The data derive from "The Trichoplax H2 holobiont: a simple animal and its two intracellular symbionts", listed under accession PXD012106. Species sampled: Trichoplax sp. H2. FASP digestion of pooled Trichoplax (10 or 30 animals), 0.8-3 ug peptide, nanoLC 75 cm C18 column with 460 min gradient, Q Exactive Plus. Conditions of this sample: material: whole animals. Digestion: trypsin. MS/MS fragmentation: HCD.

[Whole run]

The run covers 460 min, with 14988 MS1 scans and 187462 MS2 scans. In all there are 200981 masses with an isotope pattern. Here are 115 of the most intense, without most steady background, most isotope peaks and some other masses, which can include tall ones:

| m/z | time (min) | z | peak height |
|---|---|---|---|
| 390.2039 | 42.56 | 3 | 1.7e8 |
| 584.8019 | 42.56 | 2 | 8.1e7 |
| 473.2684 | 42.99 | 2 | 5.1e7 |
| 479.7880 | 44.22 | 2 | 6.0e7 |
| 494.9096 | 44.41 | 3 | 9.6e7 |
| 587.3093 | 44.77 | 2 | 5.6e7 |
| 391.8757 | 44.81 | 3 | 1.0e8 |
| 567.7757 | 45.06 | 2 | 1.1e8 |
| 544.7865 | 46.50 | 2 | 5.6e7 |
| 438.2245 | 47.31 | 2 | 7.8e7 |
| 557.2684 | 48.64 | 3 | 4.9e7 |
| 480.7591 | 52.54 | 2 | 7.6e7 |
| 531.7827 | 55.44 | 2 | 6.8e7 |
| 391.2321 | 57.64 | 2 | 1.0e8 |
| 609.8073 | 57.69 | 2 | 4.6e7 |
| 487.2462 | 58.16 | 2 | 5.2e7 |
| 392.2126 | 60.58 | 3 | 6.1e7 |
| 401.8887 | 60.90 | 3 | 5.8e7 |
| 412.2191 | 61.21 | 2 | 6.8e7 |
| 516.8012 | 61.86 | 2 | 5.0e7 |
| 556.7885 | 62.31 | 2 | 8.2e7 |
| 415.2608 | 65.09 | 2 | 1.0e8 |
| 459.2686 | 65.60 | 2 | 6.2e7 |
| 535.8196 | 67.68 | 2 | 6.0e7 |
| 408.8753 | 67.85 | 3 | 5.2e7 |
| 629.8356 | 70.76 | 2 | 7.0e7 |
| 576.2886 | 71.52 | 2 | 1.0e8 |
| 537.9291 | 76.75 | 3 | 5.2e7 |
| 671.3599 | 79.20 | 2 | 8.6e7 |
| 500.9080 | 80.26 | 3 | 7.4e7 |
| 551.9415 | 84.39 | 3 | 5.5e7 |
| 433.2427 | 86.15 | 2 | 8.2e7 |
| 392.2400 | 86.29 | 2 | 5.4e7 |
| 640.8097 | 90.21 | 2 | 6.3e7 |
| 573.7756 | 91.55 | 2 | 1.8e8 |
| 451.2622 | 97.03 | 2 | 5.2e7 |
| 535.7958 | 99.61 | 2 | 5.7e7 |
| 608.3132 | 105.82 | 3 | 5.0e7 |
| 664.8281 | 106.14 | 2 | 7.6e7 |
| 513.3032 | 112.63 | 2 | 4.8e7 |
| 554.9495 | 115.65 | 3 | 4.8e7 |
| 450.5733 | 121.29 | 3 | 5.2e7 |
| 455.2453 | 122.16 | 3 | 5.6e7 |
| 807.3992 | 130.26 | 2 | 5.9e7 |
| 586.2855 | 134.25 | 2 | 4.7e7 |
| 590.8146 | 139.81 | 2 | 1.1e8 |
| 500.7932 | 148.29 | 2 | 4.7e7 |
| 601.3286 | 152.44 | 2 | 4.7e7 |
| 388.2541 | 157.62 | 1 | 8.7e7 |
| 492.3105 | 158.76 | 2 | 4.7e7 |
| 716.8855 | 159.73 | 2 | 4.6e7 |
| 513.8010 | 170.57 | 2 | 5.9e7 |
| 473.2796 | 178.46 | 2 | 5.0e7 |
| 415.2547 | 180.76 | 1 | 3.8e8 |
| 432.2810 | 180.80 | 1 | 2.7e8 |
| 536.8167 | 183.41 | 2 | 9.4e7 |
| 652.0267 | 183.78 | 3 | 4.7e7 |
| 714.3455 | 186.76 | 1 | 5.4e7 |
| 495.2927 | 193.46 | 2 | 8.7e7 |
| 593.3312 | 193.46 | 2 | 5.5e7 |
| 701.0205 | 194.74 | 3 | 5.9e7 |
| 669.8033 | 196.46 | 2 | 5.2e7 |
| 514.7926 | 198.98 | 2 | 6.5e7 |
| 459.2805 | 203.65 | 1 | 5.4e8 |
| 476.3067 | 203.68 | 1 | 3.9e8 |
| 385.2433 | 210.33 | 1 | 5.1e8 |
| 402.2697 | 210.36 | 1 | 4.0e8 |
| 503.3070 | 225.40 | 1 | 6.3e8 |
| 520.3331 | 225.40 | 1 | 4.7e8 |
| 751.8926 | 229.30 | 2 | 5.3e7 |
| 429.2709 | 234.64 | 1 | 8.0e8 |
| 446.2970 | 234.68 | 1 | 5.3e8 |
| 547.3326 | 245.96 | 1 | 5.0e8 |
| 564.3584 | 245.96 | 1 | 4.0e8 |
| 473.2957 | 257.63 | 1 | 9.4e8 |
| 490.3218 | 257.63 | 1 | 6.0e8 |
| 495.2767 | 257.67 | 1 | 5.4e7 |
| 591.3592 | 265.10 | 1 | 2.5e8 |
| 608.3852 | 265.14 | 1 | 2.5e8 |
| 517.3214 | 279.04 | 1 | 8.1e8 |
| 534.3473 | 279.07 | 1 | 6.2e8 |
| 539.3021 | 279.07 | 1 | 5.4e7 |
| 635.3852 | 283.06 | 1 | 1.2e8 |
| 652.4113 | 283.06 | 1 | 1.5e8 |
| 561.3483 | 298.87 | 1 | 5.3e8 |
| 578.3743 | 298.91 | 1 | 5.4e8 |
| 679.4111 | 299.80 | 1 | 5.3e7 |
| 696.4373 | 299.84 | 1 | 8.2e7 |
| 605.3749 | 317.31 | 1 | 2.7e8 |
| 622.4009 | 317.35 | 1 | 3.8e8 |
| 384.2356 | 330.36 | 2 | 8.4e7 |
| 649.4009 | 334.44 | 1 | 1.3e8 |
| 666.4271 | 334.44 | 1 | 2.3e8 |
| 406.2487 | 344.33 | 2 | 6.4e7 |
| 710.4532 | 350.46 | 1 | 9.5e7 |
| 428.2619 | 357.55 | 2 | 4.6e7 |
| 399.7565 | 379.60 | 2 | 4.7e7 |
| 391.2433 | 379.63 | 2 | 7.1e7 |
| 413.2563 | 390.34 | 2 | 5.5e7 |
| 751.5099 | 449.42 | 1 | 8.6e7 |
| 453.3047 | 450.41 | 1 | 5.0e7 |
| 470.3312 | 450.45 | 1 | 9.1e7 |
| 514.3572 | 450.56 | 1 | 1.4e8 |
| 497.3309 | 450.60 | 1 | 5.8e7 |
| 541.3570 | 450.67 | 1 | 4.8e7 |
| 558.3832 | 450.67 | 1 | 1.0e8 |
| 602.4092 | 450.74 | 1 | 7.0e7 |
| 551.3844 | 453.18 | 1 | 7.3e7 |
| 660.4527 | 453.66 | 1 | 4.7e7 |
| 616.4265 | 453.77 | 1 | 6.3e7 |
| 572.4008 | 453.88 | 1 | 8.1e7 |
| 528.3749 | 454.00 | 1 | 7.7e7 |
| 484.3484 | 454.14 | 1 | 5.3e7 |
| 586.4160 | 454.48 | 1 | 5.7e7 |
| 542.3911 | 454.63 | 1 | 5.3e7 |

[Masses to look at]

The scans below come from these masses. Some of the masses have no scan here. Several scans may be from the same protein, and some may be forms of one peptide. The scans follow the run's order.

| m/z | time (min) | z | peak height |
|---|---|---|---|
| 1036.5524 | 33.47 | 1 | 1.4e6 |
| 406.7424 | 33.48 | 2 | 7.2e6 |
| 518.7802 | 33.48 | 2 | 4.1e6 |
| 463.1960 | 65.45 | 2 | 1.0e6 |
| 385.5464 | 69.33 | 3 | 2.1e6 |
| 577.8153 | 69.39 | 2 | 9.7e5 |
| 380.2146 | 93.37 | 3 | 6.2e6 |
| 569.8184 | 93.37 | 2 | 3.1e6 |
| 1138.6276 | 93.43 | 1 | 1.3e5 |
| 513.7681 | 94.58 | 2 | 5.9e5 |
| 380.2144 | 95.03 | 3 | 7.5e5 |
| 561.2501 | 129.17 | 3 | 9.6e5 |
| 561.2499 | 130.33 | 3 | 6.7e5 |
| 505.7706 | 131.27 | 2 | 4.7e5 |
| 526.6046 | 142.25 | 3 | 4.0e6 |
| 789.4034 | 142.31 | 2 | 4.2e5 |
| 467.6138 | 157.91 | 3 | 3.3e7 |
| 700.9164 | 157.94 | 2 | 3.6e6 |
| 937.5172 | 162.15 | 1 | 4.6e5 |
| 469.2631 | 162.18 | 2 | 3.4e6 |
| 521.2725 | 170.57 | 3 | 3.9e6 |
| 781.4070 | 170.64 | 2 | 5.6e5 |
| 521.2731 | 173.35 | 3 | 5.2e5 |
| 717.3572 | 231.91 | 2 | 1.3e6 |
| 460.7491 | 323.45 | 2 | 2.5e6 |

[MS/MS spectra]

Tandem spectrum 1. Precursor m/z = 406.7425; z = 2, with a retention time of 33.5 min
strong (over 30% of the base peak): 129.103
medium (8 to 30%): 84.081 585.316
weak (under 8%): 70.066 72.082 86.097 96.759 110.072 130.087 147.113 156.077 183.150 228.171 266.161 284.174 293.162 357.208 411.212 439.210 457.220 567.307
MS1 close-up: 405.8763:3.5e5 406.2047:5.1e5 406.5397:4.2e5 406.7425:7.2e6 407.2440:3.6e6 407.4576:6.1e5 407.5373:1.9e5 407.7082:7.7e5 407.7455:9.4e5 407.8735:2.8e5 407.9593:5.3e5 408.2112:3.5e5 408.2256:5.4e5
Fragment matches:
ion	m/z
Imm-P	70.066
Imm-V	72.082
Imm-K-NH3	84.081
Imm-H	110.072
y1-H2O	129.103
y1-NH3	130.087
y1	147.113
b2	228.171
y2-H2O	266.161
y2	284.174
y5++	293.162
y6++	357.208
int(PGFH)	439.210
y5	585.316
ID: VKPGFHK
Confidence in the match: 80%
Other possibilities: none
Protein: MAGUK p55 subfamily member 2 (TRIADDRAFT_63748, B3RRY4, Trichoplax adhaerens), if the peptide is right

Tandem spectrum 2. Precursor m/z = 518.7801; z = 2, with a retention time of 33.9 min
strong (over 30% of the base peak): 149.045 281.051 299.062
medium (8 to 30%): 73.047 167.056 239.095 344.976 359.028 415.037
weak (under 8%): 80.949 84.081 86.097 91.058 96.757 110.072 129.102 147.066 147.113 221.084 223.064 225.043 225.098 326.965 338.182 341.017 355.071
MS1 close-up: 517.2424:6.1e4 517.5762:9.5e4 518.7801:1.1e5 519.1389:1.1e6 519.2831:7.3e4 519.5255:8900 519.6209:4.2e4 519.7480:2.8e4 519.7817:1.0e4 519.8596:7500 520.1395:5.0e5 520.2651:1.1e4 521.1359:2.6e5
Fragment matches:
ion	m/z
Imm-K-NH3	84.081
Imm-L/I	86.097
Imm-H	110.072
y1-H2O	129.102
y1	147.113
b2	225.098
b3	338.182
ID: SHLHSGSAIK
Confidence in the match: 90%
Other possibilities: none
Protein: MAGUK p55 subfamily member 2 (TRIADDRAFT_63748, B3RRY4, Trichoplax adhaerens)

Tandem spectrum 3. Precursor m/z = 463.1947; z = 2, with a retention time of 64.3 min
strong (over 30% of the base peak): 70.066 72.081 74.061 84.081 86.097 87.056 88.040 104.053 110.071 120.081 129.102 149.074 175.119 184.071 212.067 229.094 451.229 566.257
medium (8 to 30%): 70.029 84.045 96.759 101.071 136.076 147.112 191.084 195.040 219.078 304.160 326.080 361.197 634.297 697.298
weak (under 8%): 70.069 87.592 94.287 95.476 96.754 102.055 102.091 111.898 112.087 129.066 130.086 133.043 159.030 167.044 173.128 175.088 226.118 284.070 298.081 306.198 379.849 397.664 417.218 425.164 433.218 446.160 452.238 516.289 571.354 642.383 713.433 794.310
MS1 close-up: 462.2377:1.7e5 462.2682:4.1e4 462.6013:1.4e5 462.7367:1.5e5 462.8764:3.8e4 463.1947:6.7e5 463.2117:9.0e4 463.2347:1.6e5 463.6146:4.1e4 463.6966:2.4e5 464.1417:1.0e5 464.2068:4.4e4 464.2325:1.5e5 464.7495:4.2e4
Fragment matches:
ion	m/z
Imm-E-H2O	84.045
a1	87.056
Imm-D	88.040
Imm-E	102.055
Imm-M	104.053
Imm-R-NH3	112.087
Imm-F	120.081
y1	175.119
b2-NH3	212.067
b2	229.094
y2	304.160
y6-NH3++	397.664
y3-H2O	433.218
y3	451.229
y4	566.257
y5	697.298
y6-NH3	794.310
ID: NNMDFER
Confidence in the match: 99%
Other possibilities: none
Protein: MAGUK p55 subfamily member 2 (TRIADDRAFT_63748, B3RRY4, Trichoplax adhaerens)

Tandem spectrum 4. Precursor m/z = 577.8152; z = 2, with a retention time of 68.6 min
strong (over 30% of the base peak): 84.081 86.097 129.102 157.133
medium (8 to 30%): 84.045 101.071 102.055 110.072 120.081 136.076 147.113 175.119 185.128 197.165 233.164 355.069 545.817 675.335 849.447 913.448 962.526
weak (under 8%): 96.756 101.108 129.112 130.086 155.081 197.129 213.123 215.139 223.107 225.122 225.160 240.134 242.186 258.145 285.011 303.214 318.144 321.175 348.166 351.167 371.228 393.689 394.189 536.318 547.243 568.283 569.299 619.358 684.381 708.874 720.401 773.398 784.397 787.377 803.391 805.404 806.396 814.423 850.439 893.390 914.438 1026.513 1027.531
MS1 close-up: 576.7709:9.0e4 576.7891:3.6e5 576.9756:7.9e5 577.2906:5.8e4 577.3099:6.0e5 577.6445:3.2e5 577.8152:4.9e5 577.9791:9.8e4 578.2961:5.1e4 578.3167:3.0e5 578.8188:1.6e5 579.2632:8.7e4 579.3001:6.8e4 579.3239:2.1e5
Fragment matches:
ion	m/z
Imm-E-H2O	84.045
Imm-K-NH3	84.081
Imm-L/I	86.097
a1	101.108
Imm-E	102.055
Imm-R	129.112
Imm-Y	136.076
y1	175.119
b2-NH3	225.160
b2	242.186
b3	371.228
y4	536.318
parent-CH4SO++	545.817
parent-NH3++	569.299
y5-CH4SO	619.358
y6-CH4SO	720.401
y6	784.397
y7-CH4SO	849.447
y7	913.448
y8-CH4SO	962.526
ID: KLETM[+15.9949]YVVR
Confidence in the match: 99%
Other possibilities: none
Protein: MAGUK p55 subfamily member 2 (TRIADDRAFT_63748, B3RRY4, Trichoplax adhaerens)

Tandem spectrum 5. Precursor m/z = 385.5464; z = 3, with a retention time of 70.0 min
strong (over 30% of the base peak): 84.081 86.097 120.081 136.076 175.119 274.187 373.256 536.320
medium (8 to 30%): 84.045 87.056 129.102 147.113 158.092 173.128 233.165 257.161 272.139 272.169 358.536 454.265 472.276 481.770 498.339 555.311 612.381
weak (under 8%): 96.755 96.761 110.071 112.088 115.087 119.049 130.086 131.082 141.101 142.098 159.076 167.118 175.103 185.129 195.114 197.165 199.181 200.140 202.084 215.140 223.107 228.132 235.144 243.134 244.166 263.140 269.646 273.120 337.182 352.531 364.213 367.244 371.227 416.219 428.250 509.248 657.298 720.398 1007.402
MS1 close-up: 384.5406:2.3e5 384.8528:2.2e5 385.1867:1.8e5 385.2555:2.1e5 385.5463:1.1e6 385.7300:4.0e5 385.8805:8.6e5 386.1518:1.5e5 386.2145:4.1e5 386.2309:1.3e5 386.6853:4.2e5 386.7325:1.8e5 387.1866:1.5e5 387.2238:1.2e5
Same neutral mass as scan 4, in a different charge state. Shared peaks include that scan's b3, y1 and y4.
Fragment matches:
ion	m/z
Imm-E-H2O	84.045
Imm-K-NH3	84.081
Imm-L/I	86.097
Imm-R-NH3	112.088
Imm-Y	136.076
y1-NH3	158.092
y1	175.119
int(LE-CO)	215.140
b4-NH3++	228.132
int(YV-CO)	235.144
int(LE)	243.134
y2-NH3	257.161
int(YV)	263.140
y2	274.187
parent-CH4SO+++	364.213
b3	371.227
y3	373.256
b4-H2O	454.265
b4	472.276
y4	536.320
b5-CH4SO	555.311
y6-CH4SO	720.398
ID: KLETM[+15.9949]YVVR
Confidence in the match: 99%
Other possibilities: none
Protein: MAGUK p55 subfamily member 2 (TRIADDRAFT_63748, B3RRY4, Trichoplax adhaerens)

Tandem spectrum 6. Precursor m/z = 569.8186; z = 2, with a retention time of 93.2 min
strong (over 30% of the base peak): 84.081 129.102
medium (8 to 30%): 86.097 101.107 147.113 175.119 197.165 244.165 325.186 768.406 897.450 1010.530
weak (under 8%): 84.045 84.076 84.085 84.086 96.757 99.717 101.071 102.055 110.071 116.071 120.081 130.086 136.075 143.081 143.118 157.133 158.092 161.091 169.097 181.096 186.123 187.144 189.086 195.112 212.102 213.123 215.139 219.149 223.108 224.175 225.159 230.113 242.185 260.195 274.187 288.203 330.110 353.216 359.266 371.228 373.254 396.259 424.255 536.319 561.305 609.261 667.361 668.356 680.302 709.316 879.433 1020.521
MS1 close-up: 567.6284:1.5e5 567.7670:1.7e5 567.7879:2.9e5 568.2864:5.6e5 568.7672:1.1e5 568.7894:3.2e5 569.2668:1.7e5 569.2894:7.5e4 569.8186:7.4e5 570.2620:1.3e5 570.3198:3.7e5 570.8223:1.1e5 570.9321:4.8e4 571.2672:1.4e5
Against scan 4, the neutral mass is about 15.99 Da lighter. Recurring here: that scan's b2, b3, y1 and y4. Moved by the same mass: that scan's y6 to 768.406, y7 to 897.450.
Fragment matches:
ion	m/z
Imm-E-H2O	84.045
Imm-K-NH3	84.081
Imm-L/I	86.097
a1	101.107
Imm-E	102.055
Imm-Y	136.075
y1-NH3	158.092
y1	175.119
b2-H2O	224.175
b2-NH3	225.159
b2	242.185
y2	274.187
b3-H2O	353.216
b3	371.228
y3	373.254
y4	536.319
parent-NH3++	561.305
y5	667.361
y6	768.406
y7-H2O	879.433
y7	897.450
y8	1010.530
ID: KLETMYVVR
Confidence in the match: 99%
Other possibilities: none
Protein: MAGUK p55 subfamily member 2 (TRIADDRAFT_63748, B3RRY4, Trichoplax adhaerens)

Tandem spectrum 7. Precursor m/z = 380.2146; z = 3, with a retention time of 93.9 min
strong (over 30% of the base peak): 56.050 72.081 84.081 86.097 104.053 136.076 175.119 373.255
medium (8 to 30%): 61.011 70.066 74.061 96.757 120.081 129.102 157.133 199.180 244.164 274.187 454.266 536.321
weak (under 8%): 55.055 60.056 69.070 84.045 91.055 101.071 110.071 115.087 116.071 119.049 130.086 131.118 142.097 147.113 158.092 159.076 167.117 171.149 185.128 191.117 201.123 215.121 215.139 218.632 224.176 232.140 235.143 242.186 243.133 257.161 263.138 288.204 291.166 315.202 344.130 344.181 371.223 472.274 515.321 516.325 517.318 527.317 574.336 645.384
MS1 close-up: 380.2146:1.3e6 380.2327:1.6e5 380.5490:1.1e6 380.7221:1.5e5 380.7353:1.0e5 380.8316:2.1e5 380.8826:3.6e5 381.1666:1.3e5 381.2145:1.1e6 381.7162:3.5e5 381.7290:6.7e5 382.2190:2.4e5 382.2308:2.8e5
Same neutral mass as scan 6, in a different charge state. The peaks in common include scan 6's b2, b3, y1, y2, y3 and y4.
Fragment matches:
ion	m/z
Imm-V	72.081
Imm-T	74.061
Imm-E-H2O	84.045
Imm-K-NH3	84.081
Imm-L/I	86.097
Imm-M	104.053
Imm-Y	136.076
y1-NH3	158.092
y1	175.119
int(LE-CO)	215.139
b2-H2O	224.176
int(YV-CO)	235.143
b2	242.186
int(LE)	243.133
y2-NH3	257.161
int(YV)	263.138
y2	274.187
int(LET)	344.181
b3	371.223
y3	373.255
b4-H2O	454.266
b4	472.274
y4	536.321
ID: KLETMYVVR
Confidence in the match: 99%
Other possibilities: none
Protein: MAGUK p55 subfamily member 2 (TRIADDRAFT_63748, B3RRY4, Trichoplax adhaerens)

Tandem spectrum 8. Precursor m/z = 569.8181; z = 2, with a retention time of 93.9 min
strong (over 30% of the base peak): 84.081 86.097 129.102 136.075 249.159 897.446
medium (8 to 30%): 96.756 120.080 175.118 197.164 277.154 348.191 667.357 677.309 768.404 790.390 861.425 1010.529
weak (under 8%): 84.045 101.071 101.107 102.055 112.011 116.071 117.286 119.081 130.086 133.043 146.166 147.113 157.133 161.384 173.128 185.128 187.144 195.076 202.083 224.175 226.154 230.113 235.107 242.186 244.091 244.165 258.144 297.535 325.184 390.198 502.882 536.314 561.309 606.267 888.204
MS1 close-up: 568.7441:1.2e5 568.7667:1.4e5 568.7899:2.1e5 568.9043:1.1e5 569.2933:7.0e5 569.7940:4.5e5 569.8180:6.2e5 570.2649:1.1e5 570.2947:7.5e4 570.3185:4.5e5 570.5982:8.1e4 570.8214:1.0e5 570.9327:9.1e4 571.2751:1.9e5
The same neutral mass as scan 7, in a different charge state and at about the same time. Shared peaks include scan 7's b2, y1 and y4.
Fragment matches:
ion	m/z
Imm-E-H2O	84.045
Imm-K-NH3	84.081
Imm-L/I	86.097
a1	101.107
Imm-E	102.055
Imm-Y	136.075
y1	175.118
b2-H2O	224.175
b2	242.186
y4	536.314
y5	667.357
y6	768.404
y7	897.446
y8	1010.529
ID: KLETMYVVR
Confidence in the match: 99%
Other possibilities: none
Protein: MAGUK p55 subfamily member 2 (TRIADDRAFT_63748, B3RRY4, Trichoplax adhaerens)
Another precursor seems to contribute: IYALADTNEK/2 at m/z 569.29, with y1 147.113, b2 277.154, b3 348.191, y3 390.198, y5 606.267, y6 677.309, y7 790.390, y8 861.425

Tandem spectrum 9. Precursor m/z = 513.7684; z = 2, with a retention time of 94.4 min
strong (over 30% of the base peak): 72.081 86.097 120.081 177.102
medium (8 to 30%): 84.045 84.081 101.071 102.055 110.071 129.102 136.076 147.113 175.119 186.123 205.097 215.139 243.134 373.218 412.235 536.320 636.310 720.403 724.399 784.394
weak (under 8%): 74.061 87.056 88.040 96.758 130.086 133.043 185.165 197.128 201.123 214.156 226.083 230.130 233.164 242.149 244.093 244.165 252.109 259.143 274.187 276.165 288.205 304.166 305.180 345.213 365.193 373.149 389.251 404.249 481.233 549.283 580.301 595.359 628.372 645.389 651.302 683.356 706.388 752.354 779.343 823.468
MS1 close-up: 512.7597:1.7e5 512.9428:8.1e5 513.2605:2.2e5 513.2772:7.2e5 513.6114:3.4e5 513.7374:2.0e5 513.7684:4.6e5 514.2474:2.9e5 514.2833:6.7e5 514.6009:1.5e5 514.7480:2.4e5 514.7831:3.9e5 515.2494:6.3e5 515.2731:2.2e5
Against scan 4, this peptide measures about 128.09 Da lighter. The peaks in common include scan 4's y1 and y4. Moved by the same mass: that scan's b3 to 243.134 (b2 here).
Fragment matches:
ion	m/z
Imm-V	72.081
Imm-T	74.061
Imm-E-H2O	84.045
Imm-L/I	86.097
Imm-E	102.055
Imm-Y	136.076
y1	175.119
a2	215.139
b2	243.134
y2	274.187
y4	536.320
y5	683.356
y6-CH4SO	720.403
ID: LETM[+15.9949]YVVR
Confidence in the match: 98%
Other possibilities: none
Protein: MAGUK p55 subfamily member 2 (TRIADDRAFT_63748, B3RRY4, Trichoplax adhaerens)
Another precursor seems to contribute: GFVEIHTPK/2 at m/z 514.28, with y1 147.113, b2 205.097, y2 244.165, b3 304.166, y3 345.213, y5 595.359, y6 724.399, b7 784.394, y7 823.468

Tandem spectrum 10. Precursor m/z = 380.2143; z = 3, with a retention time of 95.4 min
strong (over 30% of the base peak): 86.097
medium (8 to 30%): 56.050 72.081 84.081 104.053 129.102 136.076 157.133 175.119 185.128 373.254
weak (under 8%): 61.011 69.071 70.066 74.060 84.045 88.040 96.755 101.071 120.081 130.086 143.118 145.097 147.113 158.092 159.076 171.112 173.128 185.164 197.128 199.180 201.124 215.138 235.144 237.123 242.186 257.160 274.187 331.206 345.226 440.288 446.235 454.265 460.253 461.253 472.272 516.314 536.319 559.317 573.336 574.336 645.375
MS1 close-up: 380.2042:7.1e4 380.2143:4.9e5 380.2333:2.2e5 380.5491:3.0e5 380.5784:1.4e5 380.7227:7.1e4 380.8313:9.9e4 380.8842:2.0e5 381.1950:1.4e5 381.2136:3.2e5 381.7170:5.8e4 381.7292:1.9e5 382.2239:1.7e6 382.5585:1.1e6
The same neutral mass as scan 8, at another charge. Recurring here: scan 8's b2, y1 and y4.
Fragment matches:
ion	m/z
Imm-V	72.081
Imm-T	74.060
Imm-E-H2O	84.045
Imm-K-NH3	84.081
Imm-L/I	86.097
Imm-M	104.053
Imm-Y	136.076
y1-NH3	158.092
y1	175.119
b2	242.186
y2-NH3	257.160
y2	274.187
y3	373.254
b4-H2O	454.265
b4	472.272
y4	536.319
ID: KLETMYVVR
Confidence in the match: 99%
Other possibilities: none
Protein: MAGUK p55 subfamily member 2 (TRIADDRAFT_63748, B3RRY4, Trichoplax adhaerens)

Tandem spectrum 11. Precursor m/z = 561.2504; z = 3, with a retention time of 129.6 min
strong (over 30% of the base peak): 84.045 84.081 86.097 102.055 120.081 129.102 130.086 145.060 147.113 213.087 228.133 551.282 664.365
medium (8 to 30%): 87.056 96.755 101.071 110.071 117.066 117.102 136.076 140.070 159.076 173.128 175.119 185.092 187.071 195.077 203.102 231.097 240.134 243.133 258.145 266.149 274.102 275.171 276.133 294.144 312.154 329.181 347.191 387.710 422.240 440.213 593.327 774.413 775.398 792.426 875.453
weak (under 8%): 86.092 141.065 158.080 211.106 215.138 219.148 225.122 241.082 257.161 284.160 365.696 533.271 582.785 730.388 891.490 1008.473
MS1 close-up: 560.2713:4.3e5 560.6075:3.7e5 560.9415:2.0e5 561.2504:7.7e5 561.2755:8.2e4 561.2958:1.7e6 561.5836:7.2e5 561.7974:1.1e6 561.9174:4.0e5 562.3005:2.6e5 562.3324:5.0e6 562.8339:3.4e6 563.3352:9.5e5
Fragment matches:
ion	m/z
Imm-E-H2O	84.045
Imm-K-NH3	84.081
Imm-E	102.055
Imm-H	110.071
a2	117.066
Imm-F	120.081
y1-H2O	129.102
y1-NH3	130.086
Imm-Y	136.076
b2	145.060
y1	147.113
y2-H2O	258.145
b3	274.102
y3-H2O	329.181
y3	347.191
y6++	365.696
y10++	582.785
y5	593.327
y6	730.388
y8	1008.473
ID: SGEEDGVDYHFVAEK
Confidence in the match: 99%
Other possibilities: none
Protein: MAGUK p55 subfamily member 2 (TRIADDRAFT_63748, B3RRY4, Trichoplax adhaerens)
Another precursor seems to contribute: ETVQIEFQK/2 at m/z 561.30, with b2 231.097, y2 275.171, y3 422.240, y4 551.282, y5 664.365, y6 792.426, y7 891.490

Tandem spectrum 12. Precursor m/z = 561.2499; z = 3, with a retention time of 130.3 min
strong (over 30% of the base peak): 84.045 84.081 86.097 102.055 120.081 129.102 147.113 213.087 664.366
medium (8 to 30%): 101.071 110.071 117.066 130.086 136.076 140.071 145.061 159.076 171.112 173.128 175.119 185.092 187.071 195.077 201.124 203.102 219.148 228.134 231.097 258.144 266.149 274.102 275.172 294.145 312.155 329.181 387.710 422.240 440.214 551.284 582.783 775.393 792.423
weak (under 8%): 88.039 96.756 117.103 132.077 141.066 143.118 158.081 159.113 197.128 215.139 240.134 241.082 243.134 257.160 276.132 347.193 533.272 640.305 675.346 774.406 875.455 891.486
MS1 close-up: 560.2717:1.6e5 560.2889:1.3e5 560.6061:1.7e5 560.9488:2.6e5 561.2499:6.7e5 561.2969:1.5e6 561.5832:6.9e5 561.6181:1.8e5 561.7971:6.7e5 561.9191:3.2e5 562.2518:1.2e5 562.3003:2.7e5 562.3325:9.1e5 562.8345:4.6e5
Same precursor as scan 11. The peaks in common include scan 11's b2, b3, y1, y3 and y10++.
Fragment matches:
ion	m/z
Imm-E-H2O	84.045
Imm-K-NH3	84.081
Imm-D	88.039
Imm-E	102.055
Imm-H	110.071
a2	117.066
Imm-F	120.081
y1-H2O	129.102
y1-NH3	130.086
Imm-Y	136.076
b2	145.061
y1	147.113
y2-H2O	258.144
b3	274.102
y3-H2O	329.181
y3	347.193
y10++	582.783
y11++	640.305
y7-H2O	875.455
ID: SGEEDGVDYHFVAEK
Confidence in the match: 90%
Other possibilities: none
Protein: MAGUK p55 subfamily member 2 (TRIADDRAFT_63748, B3RRY4, Trichoplax adhaerens)
Another precursor seems to contribute: ETVQIEFQK/2 at m/z 561.30, with b2 231.097, y2 275.172, y3 422.240, y4 551.284, y5 664.366, y6 792.423

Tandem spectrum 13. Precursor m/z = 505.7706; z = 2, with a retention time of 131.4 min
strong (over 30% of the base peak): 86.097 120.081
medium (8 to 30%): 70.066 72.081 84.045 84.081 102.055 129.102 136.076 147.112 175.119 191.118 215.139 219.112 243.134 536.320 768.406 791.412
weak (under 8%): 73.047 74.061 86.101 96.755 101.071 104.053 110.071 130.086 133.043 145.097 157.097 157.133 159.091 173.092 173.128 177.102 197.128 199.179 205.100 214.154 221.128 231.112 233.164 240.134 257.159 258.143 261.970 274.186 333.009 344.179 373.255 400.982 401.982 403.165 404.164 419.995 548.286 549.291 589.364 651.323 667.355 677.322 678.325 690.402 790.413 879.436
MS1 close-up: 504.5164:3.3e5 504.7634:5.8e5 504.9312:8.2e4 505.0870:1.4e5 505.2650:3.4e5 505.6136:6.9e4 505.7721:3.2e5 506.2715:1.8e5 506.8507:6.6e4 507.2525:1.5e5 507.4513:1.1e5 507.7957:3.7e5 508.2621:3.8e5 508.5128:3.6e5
Relative to scan 9, this peptide measures about 16.00 Da lighter. The peaks in common include that scan's b2, y1, y2 and y4. Moved by the same mass: scan 9's y5 to 667.355.
Fragment matches:
ion	m/z
Imm-V	72.081
Imm-T	74.061
Imm-E-H2O	84.045
Imm-L/I	86.097
Imm-E	102.055
Imm-M	104.053
Imm-Y	136.076
y1	175.119
a2	215.139
b2	243.134
y2-NH3	257.159
y2	274.186
b3	344.179
y3	373.255
y4	536.320
y5	667.355
y6	768.406
y7-H2O	879.436
ID: LETMYVVR
Confidence in the match: 99%
Other possibilities: none
Protein: MAGUK p55 subfamily member 2 (TRIADDRAFT_63748, B3RRY4, Trichoplax adhaerens)

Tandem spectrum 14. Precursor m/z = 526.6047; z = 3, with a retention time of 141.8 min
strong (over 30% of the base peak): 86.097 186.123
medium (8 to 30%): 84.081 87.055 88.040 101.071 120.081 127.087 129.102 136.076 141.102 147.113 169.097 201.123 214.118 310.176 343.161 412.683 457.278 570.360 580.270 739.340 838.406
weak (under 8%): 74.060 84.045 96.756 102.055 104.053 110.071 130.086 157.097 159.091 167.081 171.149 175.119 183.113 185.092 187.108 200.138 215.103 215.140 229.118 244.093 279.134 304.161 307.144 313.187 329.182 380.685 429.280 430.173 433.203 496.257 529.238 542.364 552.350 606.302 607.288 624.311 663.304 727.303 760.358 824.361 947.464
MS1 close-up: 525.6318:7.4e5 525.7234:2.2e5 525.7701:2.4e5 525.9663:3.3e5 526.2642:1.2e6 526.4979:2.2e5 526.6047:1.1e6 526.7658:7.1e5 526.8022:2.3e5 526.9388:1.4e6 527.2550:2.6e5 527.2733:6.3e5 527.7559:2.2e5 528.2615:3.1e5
Fragment matches:
ion	m/z
Imm-T	74.060
Imm-E-H2O	84.045
Imm-K-NH3	84.081
Imm-L/I	86.097
Imm-E	102.055
Imm-M	104.053
Imm-F	120.081
int(PS-CO)	157.097
int(PS-H2O)	167.081
b2-NH3	169.097
y1	175.119
int(PS)	185.092
b2	186.123
y2	304.161
int(GTGI)	329.182
y6-CH4SO++	380.685
y6++	412.683
a5	429.280
y3	433.203
b5	457.278
a6	542.364
b6-H2O	552.350
b6	570.360
y4	580.270
y5-CH4SO	663.304
y5	727.303
y6-CH4SO	760.358
y6	824.361
ID: KGTGIIPSPM[+15.9949]FEER
Confidence in the match: 99%
Other possibilities: none
Protein: MAGUK p55 subfamily member 2 (TRIADDRAFT_63748, B3RRY4, Trichoplax adhaerens)
Another precursor seems to contribute: NVVDQWYK/2 at m/z 526.26, with y1 147.113, b2 214.118, y2 310.176, b3 313.187, y3 496.257, y4 624.311, y5 739.340, y6 838.406

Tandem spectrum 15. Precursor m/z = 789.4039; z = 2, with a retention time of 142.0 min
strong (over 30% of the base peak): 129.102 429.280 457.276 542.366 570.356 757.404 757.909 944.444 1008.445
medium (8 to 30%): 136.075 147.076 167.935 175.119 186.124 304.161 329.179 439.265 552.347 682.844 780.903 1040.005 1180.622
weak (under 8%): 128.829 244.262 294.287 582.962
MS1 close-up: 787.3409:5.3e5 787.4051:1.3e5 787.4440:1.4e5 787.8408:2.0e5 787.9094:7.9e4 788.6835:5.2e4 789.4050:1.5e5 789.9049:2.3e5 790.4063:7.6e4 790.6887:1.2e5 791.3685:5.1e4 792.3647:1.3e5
The same neutral mass as scan 14, in a different charge state and at about the same time. Recurring here: scan 14's b2, b5, b6, y1 and y2.
Fragment matches:
ion	m/z
y1	175.119
b2	186.124
y2	304.161
int(GTGI)	329.179
a5	429.280
b5-H2O	439.265
b5	457.276
a6	542.366
b6-H2O	552.347
b6	570.356
parent-CH4SO++	757.404
parent-CH4SO++ 13C	757.909
y8-CH4SO	944.444
y8	1008.445
ID: KGTGIIPSPM[+15.9949]FEER
Confidence in the match: 90%
Other possibilities: none
Protein: MAGUK p55 subfamily member 2 (TRIADDRAFT_63748, B3RRY4, Trichoplax adhaerens)

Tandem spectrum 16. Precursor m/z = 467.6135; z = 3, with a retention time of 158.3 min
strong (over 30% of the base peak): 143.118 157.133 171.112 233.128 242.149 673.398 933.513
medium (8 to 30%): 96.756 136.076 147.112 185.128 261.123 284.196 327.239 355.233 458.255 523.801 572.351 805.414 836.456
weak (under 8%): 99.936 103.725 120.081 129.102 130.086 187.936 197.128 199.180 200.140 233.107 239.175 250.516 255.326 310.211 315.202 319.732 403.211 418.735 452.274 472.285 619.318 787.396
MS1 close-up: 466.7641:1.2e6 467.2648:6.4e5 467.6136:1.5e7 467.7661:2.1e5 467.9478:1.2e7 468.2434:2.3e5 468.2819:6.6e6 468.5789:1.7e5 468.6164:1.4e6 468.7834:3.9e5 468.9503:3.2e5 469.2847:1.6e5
Fragment matches:
ion	m/z
y1-H2O	129.102
y1-NH3	130.086
Imm-Y	136.076
a2	143.118
y1	147.112
int(IA-CO)	157.133
b2	171.112
int(IA)	185.128
y2-H2O	200.140
int(PY-CO)	233.128
int(GIA)	242.149
int(PY)	261.123
b3	284.196
y3	315.202
a4	327.239
b4	355.233
y7++	418.735
y8-H2O++	458.255
y9++	523.801
y5	572.351
int(PYTTR)	619.318
y6	673.398
y7	836.456
y8	933.513
ID: LGIAIPYTTRPAK
Confidence in the match: 99%
Other possibilities: none
Protein: MAGUK p55 subfamily member 2 (TRIADDRAFT_63748, B3RRY4, Trichoplax adhaerens)

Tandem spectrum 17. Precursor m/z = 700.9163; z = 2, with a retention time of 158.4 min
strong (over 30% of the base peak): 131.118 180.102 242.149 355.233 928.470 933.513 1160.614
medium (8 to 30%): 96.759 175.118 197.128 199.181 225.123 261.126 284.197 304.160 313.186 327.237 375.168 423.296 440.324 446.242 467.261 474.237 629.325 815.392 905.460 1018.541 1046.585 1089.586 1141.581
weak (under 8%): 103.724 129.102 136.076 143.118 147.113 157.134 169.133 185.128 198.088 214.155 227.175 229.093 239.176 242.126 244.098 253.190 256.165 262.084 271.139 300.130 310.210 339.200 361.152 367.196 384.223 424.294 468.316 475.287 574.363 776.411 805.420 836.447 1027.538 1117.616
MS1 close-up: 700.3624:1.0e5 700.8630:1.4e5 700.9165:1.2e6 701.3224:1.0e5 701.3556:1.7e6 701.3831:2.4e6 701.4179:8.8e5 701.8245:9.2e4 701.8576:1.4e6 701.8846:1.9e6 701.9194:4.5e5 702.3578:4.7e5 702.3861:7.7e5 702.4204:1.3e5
The same neutral mass as scan 16, in a different charge state and at about the same time. Shared peaks include scan 16's b3, b4, y1 and y8.
Fragment matches:
ion	m/z
y1-H2O	129.102
Imm-Y	136.076
a2	143.118
y1	147.113
b3	284.197
a4	327.237
b4	355.233
a5	440.324
y8++	467.261
b5	468.316
y8	933.513
y9	1046.585
ID: LGIAIPYTTRPAK
Confidence in the match: 90%
Other possibilities: none
Protein: MAGUK p55 subfamily member 2 (TRIADDRAFT_63748, B3RRY4, Trichoplax adhaerens)
Another precursor seems to contribute: LQAALESDVNTLK/2 at m/z 701.38, with b2 242.149, b3 313.186, b4 384.223, y4 475.287, y7 776.411, y8 905.460, y9 1018.541, y11 1160.614

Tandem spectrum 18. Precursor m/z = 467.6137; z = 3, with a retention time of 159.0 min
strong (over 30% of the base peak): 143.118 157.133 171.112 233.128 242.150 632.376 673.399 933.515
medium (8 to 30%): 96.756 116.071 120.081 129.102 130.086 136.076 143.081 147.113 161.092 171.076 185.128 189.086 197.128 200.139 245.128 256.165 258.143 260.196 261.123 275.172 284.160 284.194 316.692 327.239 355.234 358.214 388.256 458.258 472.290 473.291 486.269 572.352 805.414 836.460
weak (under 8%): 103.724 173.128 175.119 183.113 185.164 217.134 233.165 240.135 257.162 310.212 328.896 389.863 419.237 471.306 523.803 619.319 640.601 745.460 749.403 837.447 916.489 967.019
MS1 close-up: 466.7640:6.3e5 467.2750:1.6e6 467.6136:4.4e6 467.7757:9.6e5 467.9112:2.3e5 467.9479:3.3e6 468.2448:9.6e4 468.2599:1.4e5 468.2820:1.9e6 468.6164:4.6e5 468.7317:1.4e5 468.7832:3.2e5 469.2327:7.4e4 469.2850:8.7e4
The same precursor as scan 16. Shared peaks include that scan's b3, b4, y1, y5, y6, y7, y8 and y9++.
Fragment matches:
ion	m/z
y1-H2O	129.102
y1-NH3	130.086
Imm-Y	136.076
a2	143.118
y1	147.113
b2	171.112
y2-H2O	200.139
int(GIA)	242.150
b3	284.194
a4	327.239
b4	355.234
y8-H2O++	458.258
y4	471.306
y9++	523.803
y5	572.352
int(PYTTR)	619.319
y6	673.399
y7	836.460
y8-NH3	916.489
y8	933.515
ID: LGIAIPYTTRPAK
Confidence in the match: 99%
Other possibilities: none
Protein: MAGUK p55 subfamily member 2 (TRIADDRAFT_63748, B3RRY4, Trichoplax adhaerens)

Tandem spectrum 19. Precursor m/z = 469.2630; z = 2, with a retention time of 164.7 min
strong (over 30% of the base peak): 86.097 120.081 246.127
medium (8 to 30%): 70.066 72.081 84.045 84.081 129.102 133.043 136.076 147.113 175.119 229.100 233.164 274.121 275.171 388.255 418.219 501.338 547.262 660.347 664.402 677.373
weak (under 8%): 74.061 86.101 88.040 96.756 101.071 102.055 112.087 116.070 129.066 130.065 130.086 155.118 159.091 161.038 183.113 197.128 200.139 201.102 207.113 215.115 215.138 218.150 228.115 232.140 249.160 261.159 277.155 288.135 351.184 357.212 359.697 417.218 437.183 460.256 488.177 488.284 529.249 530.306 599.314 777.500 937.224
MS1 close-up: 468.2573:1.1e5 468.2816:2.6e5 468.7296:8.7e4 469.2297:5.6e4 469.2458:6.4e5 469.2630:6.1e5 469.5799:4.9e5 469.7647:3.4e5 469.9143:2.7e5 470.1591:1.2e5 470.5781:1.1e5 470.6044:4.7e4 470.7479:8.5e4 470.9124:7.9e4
Fragment matches:
ion	m/z
Imm-K-NH3	84.081
Imm-L/I	86.097
int(GA-CO)	101.071
int(GA)	129.066
y1-H2O	129.102
y1-NH3	130.086
a1	133.043
Imm-Y	136.076
y1	147.113
y2-H2O	200.139
y2	218.150
a2	246.127
int(LY-CO)	249.160
b2	274.121
y3	275.171
int(LY)	277.155
y4	388.255
b3	437.183
parent-H2O++	460.256
y5	501.338
y6	664.402
ID: C[+57.0215]LYLLGAK
Confidence in the match: 99%
Other possibilities: none
Protein: MAGUK p55 subfamily member 2 (TRIADDRAFT_63748, B3RRY4, Trichoplax adhaerens)
Another precursor seems to contribute: LKDNQFLEWGR/3 at m/z 469.25, with y1 175.119, y2 232.140, b3 357.212, y3 418.219, y4 547.262, b5 599.314, y5 660.347

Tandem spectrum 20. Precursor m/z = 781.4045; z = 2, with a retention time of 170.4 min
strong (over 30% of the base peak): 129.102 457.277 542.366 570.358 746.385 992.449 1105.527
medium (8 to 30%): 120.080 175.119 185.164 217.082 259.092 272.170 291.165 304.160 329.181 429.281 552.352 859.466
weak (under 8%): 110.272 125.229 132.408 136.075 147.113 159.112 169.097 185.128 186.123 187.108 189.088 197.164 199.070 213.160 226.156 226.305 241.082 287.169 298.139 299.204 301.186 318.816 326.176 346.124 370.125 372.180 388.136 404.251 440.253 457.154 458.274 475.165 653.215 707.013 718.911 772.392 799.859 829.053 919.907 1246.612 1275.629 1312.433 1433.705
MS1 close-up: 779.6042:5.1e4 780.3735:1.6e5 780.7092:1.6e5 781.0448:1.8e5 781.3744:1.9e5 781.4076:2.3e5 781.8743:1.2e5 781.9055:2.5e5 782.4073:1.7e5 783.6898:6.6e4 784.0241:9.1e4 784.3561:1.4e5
Compared with scan 14, the neutral mass is about 16.00 Da lighter. Shared peaks include that scan's b2, b5, b6, y1 and y2.
Fragment matches:
ion	m/z
Imm-F	120.080
b2-NH3	169.097
y1	175.119
b2	186.123
int(EE-H2O)	241.082
int(EE)	259.092
b3	287.169
y2	304.160
b4-H2O	326.176
int(GTGI)	329.181
a5	429.281
b5-NH3	440.253
b5	457.277
a6	542.366
b6-H2O	552.352
b6	570.358
parent-H2O++	772.392
y8	992.449
y9	1105.527
y11	1275.629
y13	1433.705
ID: KGTGIIPSPMFEER
Confidence in the match: 99%
Other possibilities: none
Protein: MAGUK p55 subfamily member 2 (TRIADDRAFT_63748, B3RRY4, Trichoplax adhaerens)

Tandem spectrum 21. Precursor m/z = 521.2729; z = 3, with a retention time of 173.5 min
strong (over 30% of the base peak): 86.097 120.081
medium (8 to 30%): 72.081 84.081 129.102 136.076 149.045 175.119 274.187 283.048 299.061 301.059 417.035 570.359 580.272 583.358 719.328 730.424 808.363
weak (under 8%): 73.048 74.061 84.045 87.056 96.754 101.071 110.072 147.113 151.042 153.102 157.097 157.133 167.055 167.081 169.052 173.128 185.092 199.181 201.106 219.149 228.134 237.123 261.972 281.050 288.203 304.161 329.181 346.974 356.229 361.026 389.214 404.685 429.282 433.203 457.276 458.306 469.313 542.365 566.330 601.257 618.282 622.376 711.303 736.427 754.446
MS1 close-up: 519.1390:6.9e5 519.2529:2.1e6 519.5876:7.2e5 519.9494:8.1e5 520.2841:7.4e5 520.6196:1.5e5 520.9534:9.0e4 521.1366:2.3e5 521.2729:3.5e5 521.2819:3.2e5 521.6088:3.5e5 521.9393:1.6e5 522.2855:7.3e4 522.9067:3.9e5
Same neutral mass as scan 20, at another charge, but 3 min later. Shared peaks include scan 20's b5, b6, y1 and y2.
Fragment matches:
ion	m/z
Imm-T	74.061
Imm-E-H2O	84.045
Imm-K-NH3	84.081
Imm-L/I	86.097
Imm-F	120.081
y1	175.119
y2	304.161
int(GTGI)	329.181
y6++	404.685
a5	429.282
y3	433.203
b5	457.276
a6	542.365
b6	570.359
y4	580.272
b8-H2O	736.427
b8	754.446
y6	808.363
ID: KGTGIIPSPMFEER
Confidence in the match: 99%
Other possibilities: none
Protein: MAGUK p55 subfamily member 2 (TRIADDRAFT_63748, B3RRY4, Trichoplax adhaerens)
Another precursor seems to contribute: KGVAINFLTNDDVR/3 at m/z 521.28, with y2 274.187, b4 356.229, y3 389.214, b5 469.313, b6 583.358, y5 618.282, y6 719.328, b7 730.424

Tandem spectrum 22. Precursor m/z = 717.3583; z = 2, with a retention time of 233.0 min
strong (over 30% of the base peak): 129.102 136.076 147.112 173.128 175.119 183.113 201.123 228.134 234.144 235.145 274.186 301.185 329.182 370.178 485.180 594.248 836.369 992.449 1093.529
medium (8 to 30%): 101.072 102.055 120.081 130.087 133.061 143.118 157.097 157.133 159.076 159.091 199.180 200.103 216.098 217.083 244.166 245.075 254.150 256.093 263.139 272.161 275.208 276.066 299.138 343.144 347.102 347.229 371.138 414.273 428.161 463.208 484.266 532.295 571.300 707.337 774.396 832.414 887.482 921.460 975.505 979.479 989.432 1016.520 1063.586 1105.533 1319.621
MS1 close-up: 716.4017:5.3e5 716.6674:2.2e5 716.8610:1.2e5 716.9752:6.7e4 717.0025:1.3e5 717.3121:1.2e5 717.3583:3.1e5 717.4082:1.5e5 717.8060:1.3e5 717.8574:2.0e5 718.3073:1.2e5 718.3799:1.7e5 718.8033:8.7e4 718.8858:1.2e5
Against scan 20, this peptide measures about 128.09 Da lighter. Shared peaks include scan 20's y1, y8 and y9. Shifted by that mass: scan 20's b3 to 159.076 (b2 here), b5 to 329.182 (b4 here).
Fragment matches:
ion	m/z
Imm-E	102.055
Imm-F	120.081
b2	159.076
y1	175.119
b3	216.098
a4	301.185
b4	329.182
y8	992.449
y9	1105.533
ID: GTGIIPSPMFEER
Confidence in the match: 90%
Other possibilities: none
Protein: MAGUK p55 subfamily member 2 (TRIADDRAFT_63748, B3RRY4, Trichoplax adhaerens)

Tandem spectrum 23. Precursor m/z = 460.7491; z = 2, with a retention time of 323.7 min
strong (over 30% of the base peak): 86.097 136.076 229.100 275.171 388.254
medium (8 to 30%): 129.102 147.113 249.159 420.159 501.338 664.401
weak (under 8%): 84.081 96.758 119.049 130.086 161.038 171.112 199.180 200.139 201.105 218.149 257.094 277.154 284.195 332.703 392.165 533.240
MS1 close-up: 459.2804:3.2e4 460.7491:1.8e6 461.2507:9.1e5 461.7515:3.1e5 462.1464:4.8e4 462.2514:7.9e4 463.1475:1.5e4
Relative to scan 19, the neutral mass is about 17.03 Da lighter. Shared peaks include that scan's y1, y2, y3, y4, y5 and y6. Moved by the same mass: scan 19's b2 to 257.094, b3 to 420.159.
Fragment matches:
ion	m/z
Imm-K-NH3	84.081
Imm-L/I	86.097
y1-H2O	129.102
y1-NH3	130.086
Imm-Y	136.076
y1	147.113
int(LG)	171.112
y2-H2O	200.139
y2	218.149
a2	229.100
int(LY-CO)	249.159
b2	257.094
y3	275.171
int(LY)	277.154
int(LLG)	284.195
y6++	332.703
y4	388.254
a3	392.165
b3	420.159
y5	501.338
b4	533.240
y6	664.401
ID: C[+39.9949]LYLLGAK
Confidence in the match: 75%
Other possibilities: none
Protein: MAGUK p55 subfamily member 2 (TRIADDRAFT_63748, B3RRY4, Trichoplax adhaerens), if the peptide is right

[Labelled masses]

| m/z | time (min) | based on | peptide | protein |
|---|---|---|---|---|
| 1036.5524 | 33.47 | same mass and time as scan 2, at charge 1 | SHLHSGSAIK | MAGUK p55 subfamily member 2 (B3RRY4) |
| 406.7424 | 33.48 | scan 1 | VKPGFHK (uncertain) | MAGUK p55 subfamily member 2 (B3RRY4), if the peptide is right |
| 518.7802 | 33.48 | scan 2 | SHLHSGSAIK | MAGUK p55 subfamily member 2 (B3RRY4) |
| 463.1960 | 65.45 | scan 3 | NNMDFER | MAGUK p55 subfamily member 2 (B3RRY4) |
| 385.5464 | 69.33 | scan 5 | KLETM[+15.9949]YVVR | MAGUK p55 subfamily member 2 (B3RRY4) |
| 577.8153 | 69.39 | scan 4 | KLETM[+15.9949]YVVR | MAGUK p55 subfamily member 2 (B3RRY4) |
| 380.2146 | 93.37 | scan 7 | KLETMYVVR | MAGUK p55 subfamily member 2 (B3RRY4) |
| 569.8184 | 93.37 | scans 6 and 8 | KLETMYVVR | MAGUK p55 subfamily member 2 (B3RRY4) |
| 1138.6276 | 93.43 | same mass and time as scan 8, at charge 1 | KLETMYVVR | MAGUK p55 subfamily member 2 (B3RRY4) |
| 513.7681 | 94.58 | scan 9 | LETM[+15.9949]YVVR | MAGUK p55 subfamily member 2 (B3RRY4) |
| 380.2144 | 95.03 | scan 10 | KLETMYVVR | MAGUK p55 subfamily member 2 (B3RRY4) |
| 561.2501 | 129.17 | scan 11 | SGEEDGVDYHFVAEK | MAGUK p55 subfamily member 2 (B3RRY4) |
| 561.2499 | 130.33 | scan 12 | SGEEDGVDYHFVAEK | MAGUK p55 subfamily member 2 (B3RRY4) |
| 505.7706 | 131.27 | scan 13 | LETMYVVR | MAGUK p55 subfamily member 2 (B3RRY4) |
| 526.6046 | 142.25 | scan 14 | KGTGIIPSPM[+15.9949]FEER | MAGUK p55 subfamily member 2 (B3RRY4) |
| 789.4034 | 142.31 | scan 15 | KGTGIIPSPM[+15.9949]FEER | MAGUK p55 subfamily member 2 (B3RRY4) |
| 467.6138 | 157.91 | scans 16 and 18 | LGIAIPYTTRPAK | MAGUK p55 subfamily member 2 (B3RRY4) |
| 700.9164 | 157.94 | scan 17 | LGIAIPYTTRPAK | MAGUK p55 subfamily member 2 (B3RRY4) |
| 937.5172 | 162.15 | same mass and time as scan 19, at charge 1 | C[+57.0215]LYLLGAK | MAGUK p55 subfamily member 2 (B3RRY4) |
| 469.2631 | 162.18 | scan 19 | C[+57.0215]LYLLGAK | MAGUK p55 subfamily member 2 (B3RRY4) |
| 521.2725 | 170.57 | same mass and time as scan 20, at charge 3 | KGTGIIPSPMFEER | MAGUK p55 subfamily member 2 (B3RRY4) |
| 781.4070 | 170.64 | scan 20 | KGTGIIPSPMFEER | MAGUK p55 subfamily member 2 (B3RRY4) |
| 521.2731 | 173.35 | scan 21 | KGTGIIPSPMFEER | MAGUK p55 subfamily member 2 (B3RRY4) |
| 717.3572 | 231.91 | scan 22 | GTGIIPSPMFEER | MAGUK p55 subfamily member 2 (B3RRY4) |
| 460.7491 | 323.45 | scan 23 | C[+39.9949]LYLLGAK (uncertain) | MAGUK p55 subfamily member 2 (B3RRY4), if the peptide is right |

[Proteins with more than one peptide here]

- Scans 2, 3, 4, 5, 6, 7, 8, 9, 10, 11, 12, 13, 14, 15, 16, 17, 18, 19, 20, 21 and 22: 9 peptides of MAGUK p55 subfamily member 2 (TRIADDRAFT_63748, B3RRY4, Trichoplax adhaerens). These scans cover residues 291-304, 307-316, 331-346, 365-372 and 391-418 of its 557 residues. Scans 1 and 23 may belong here too.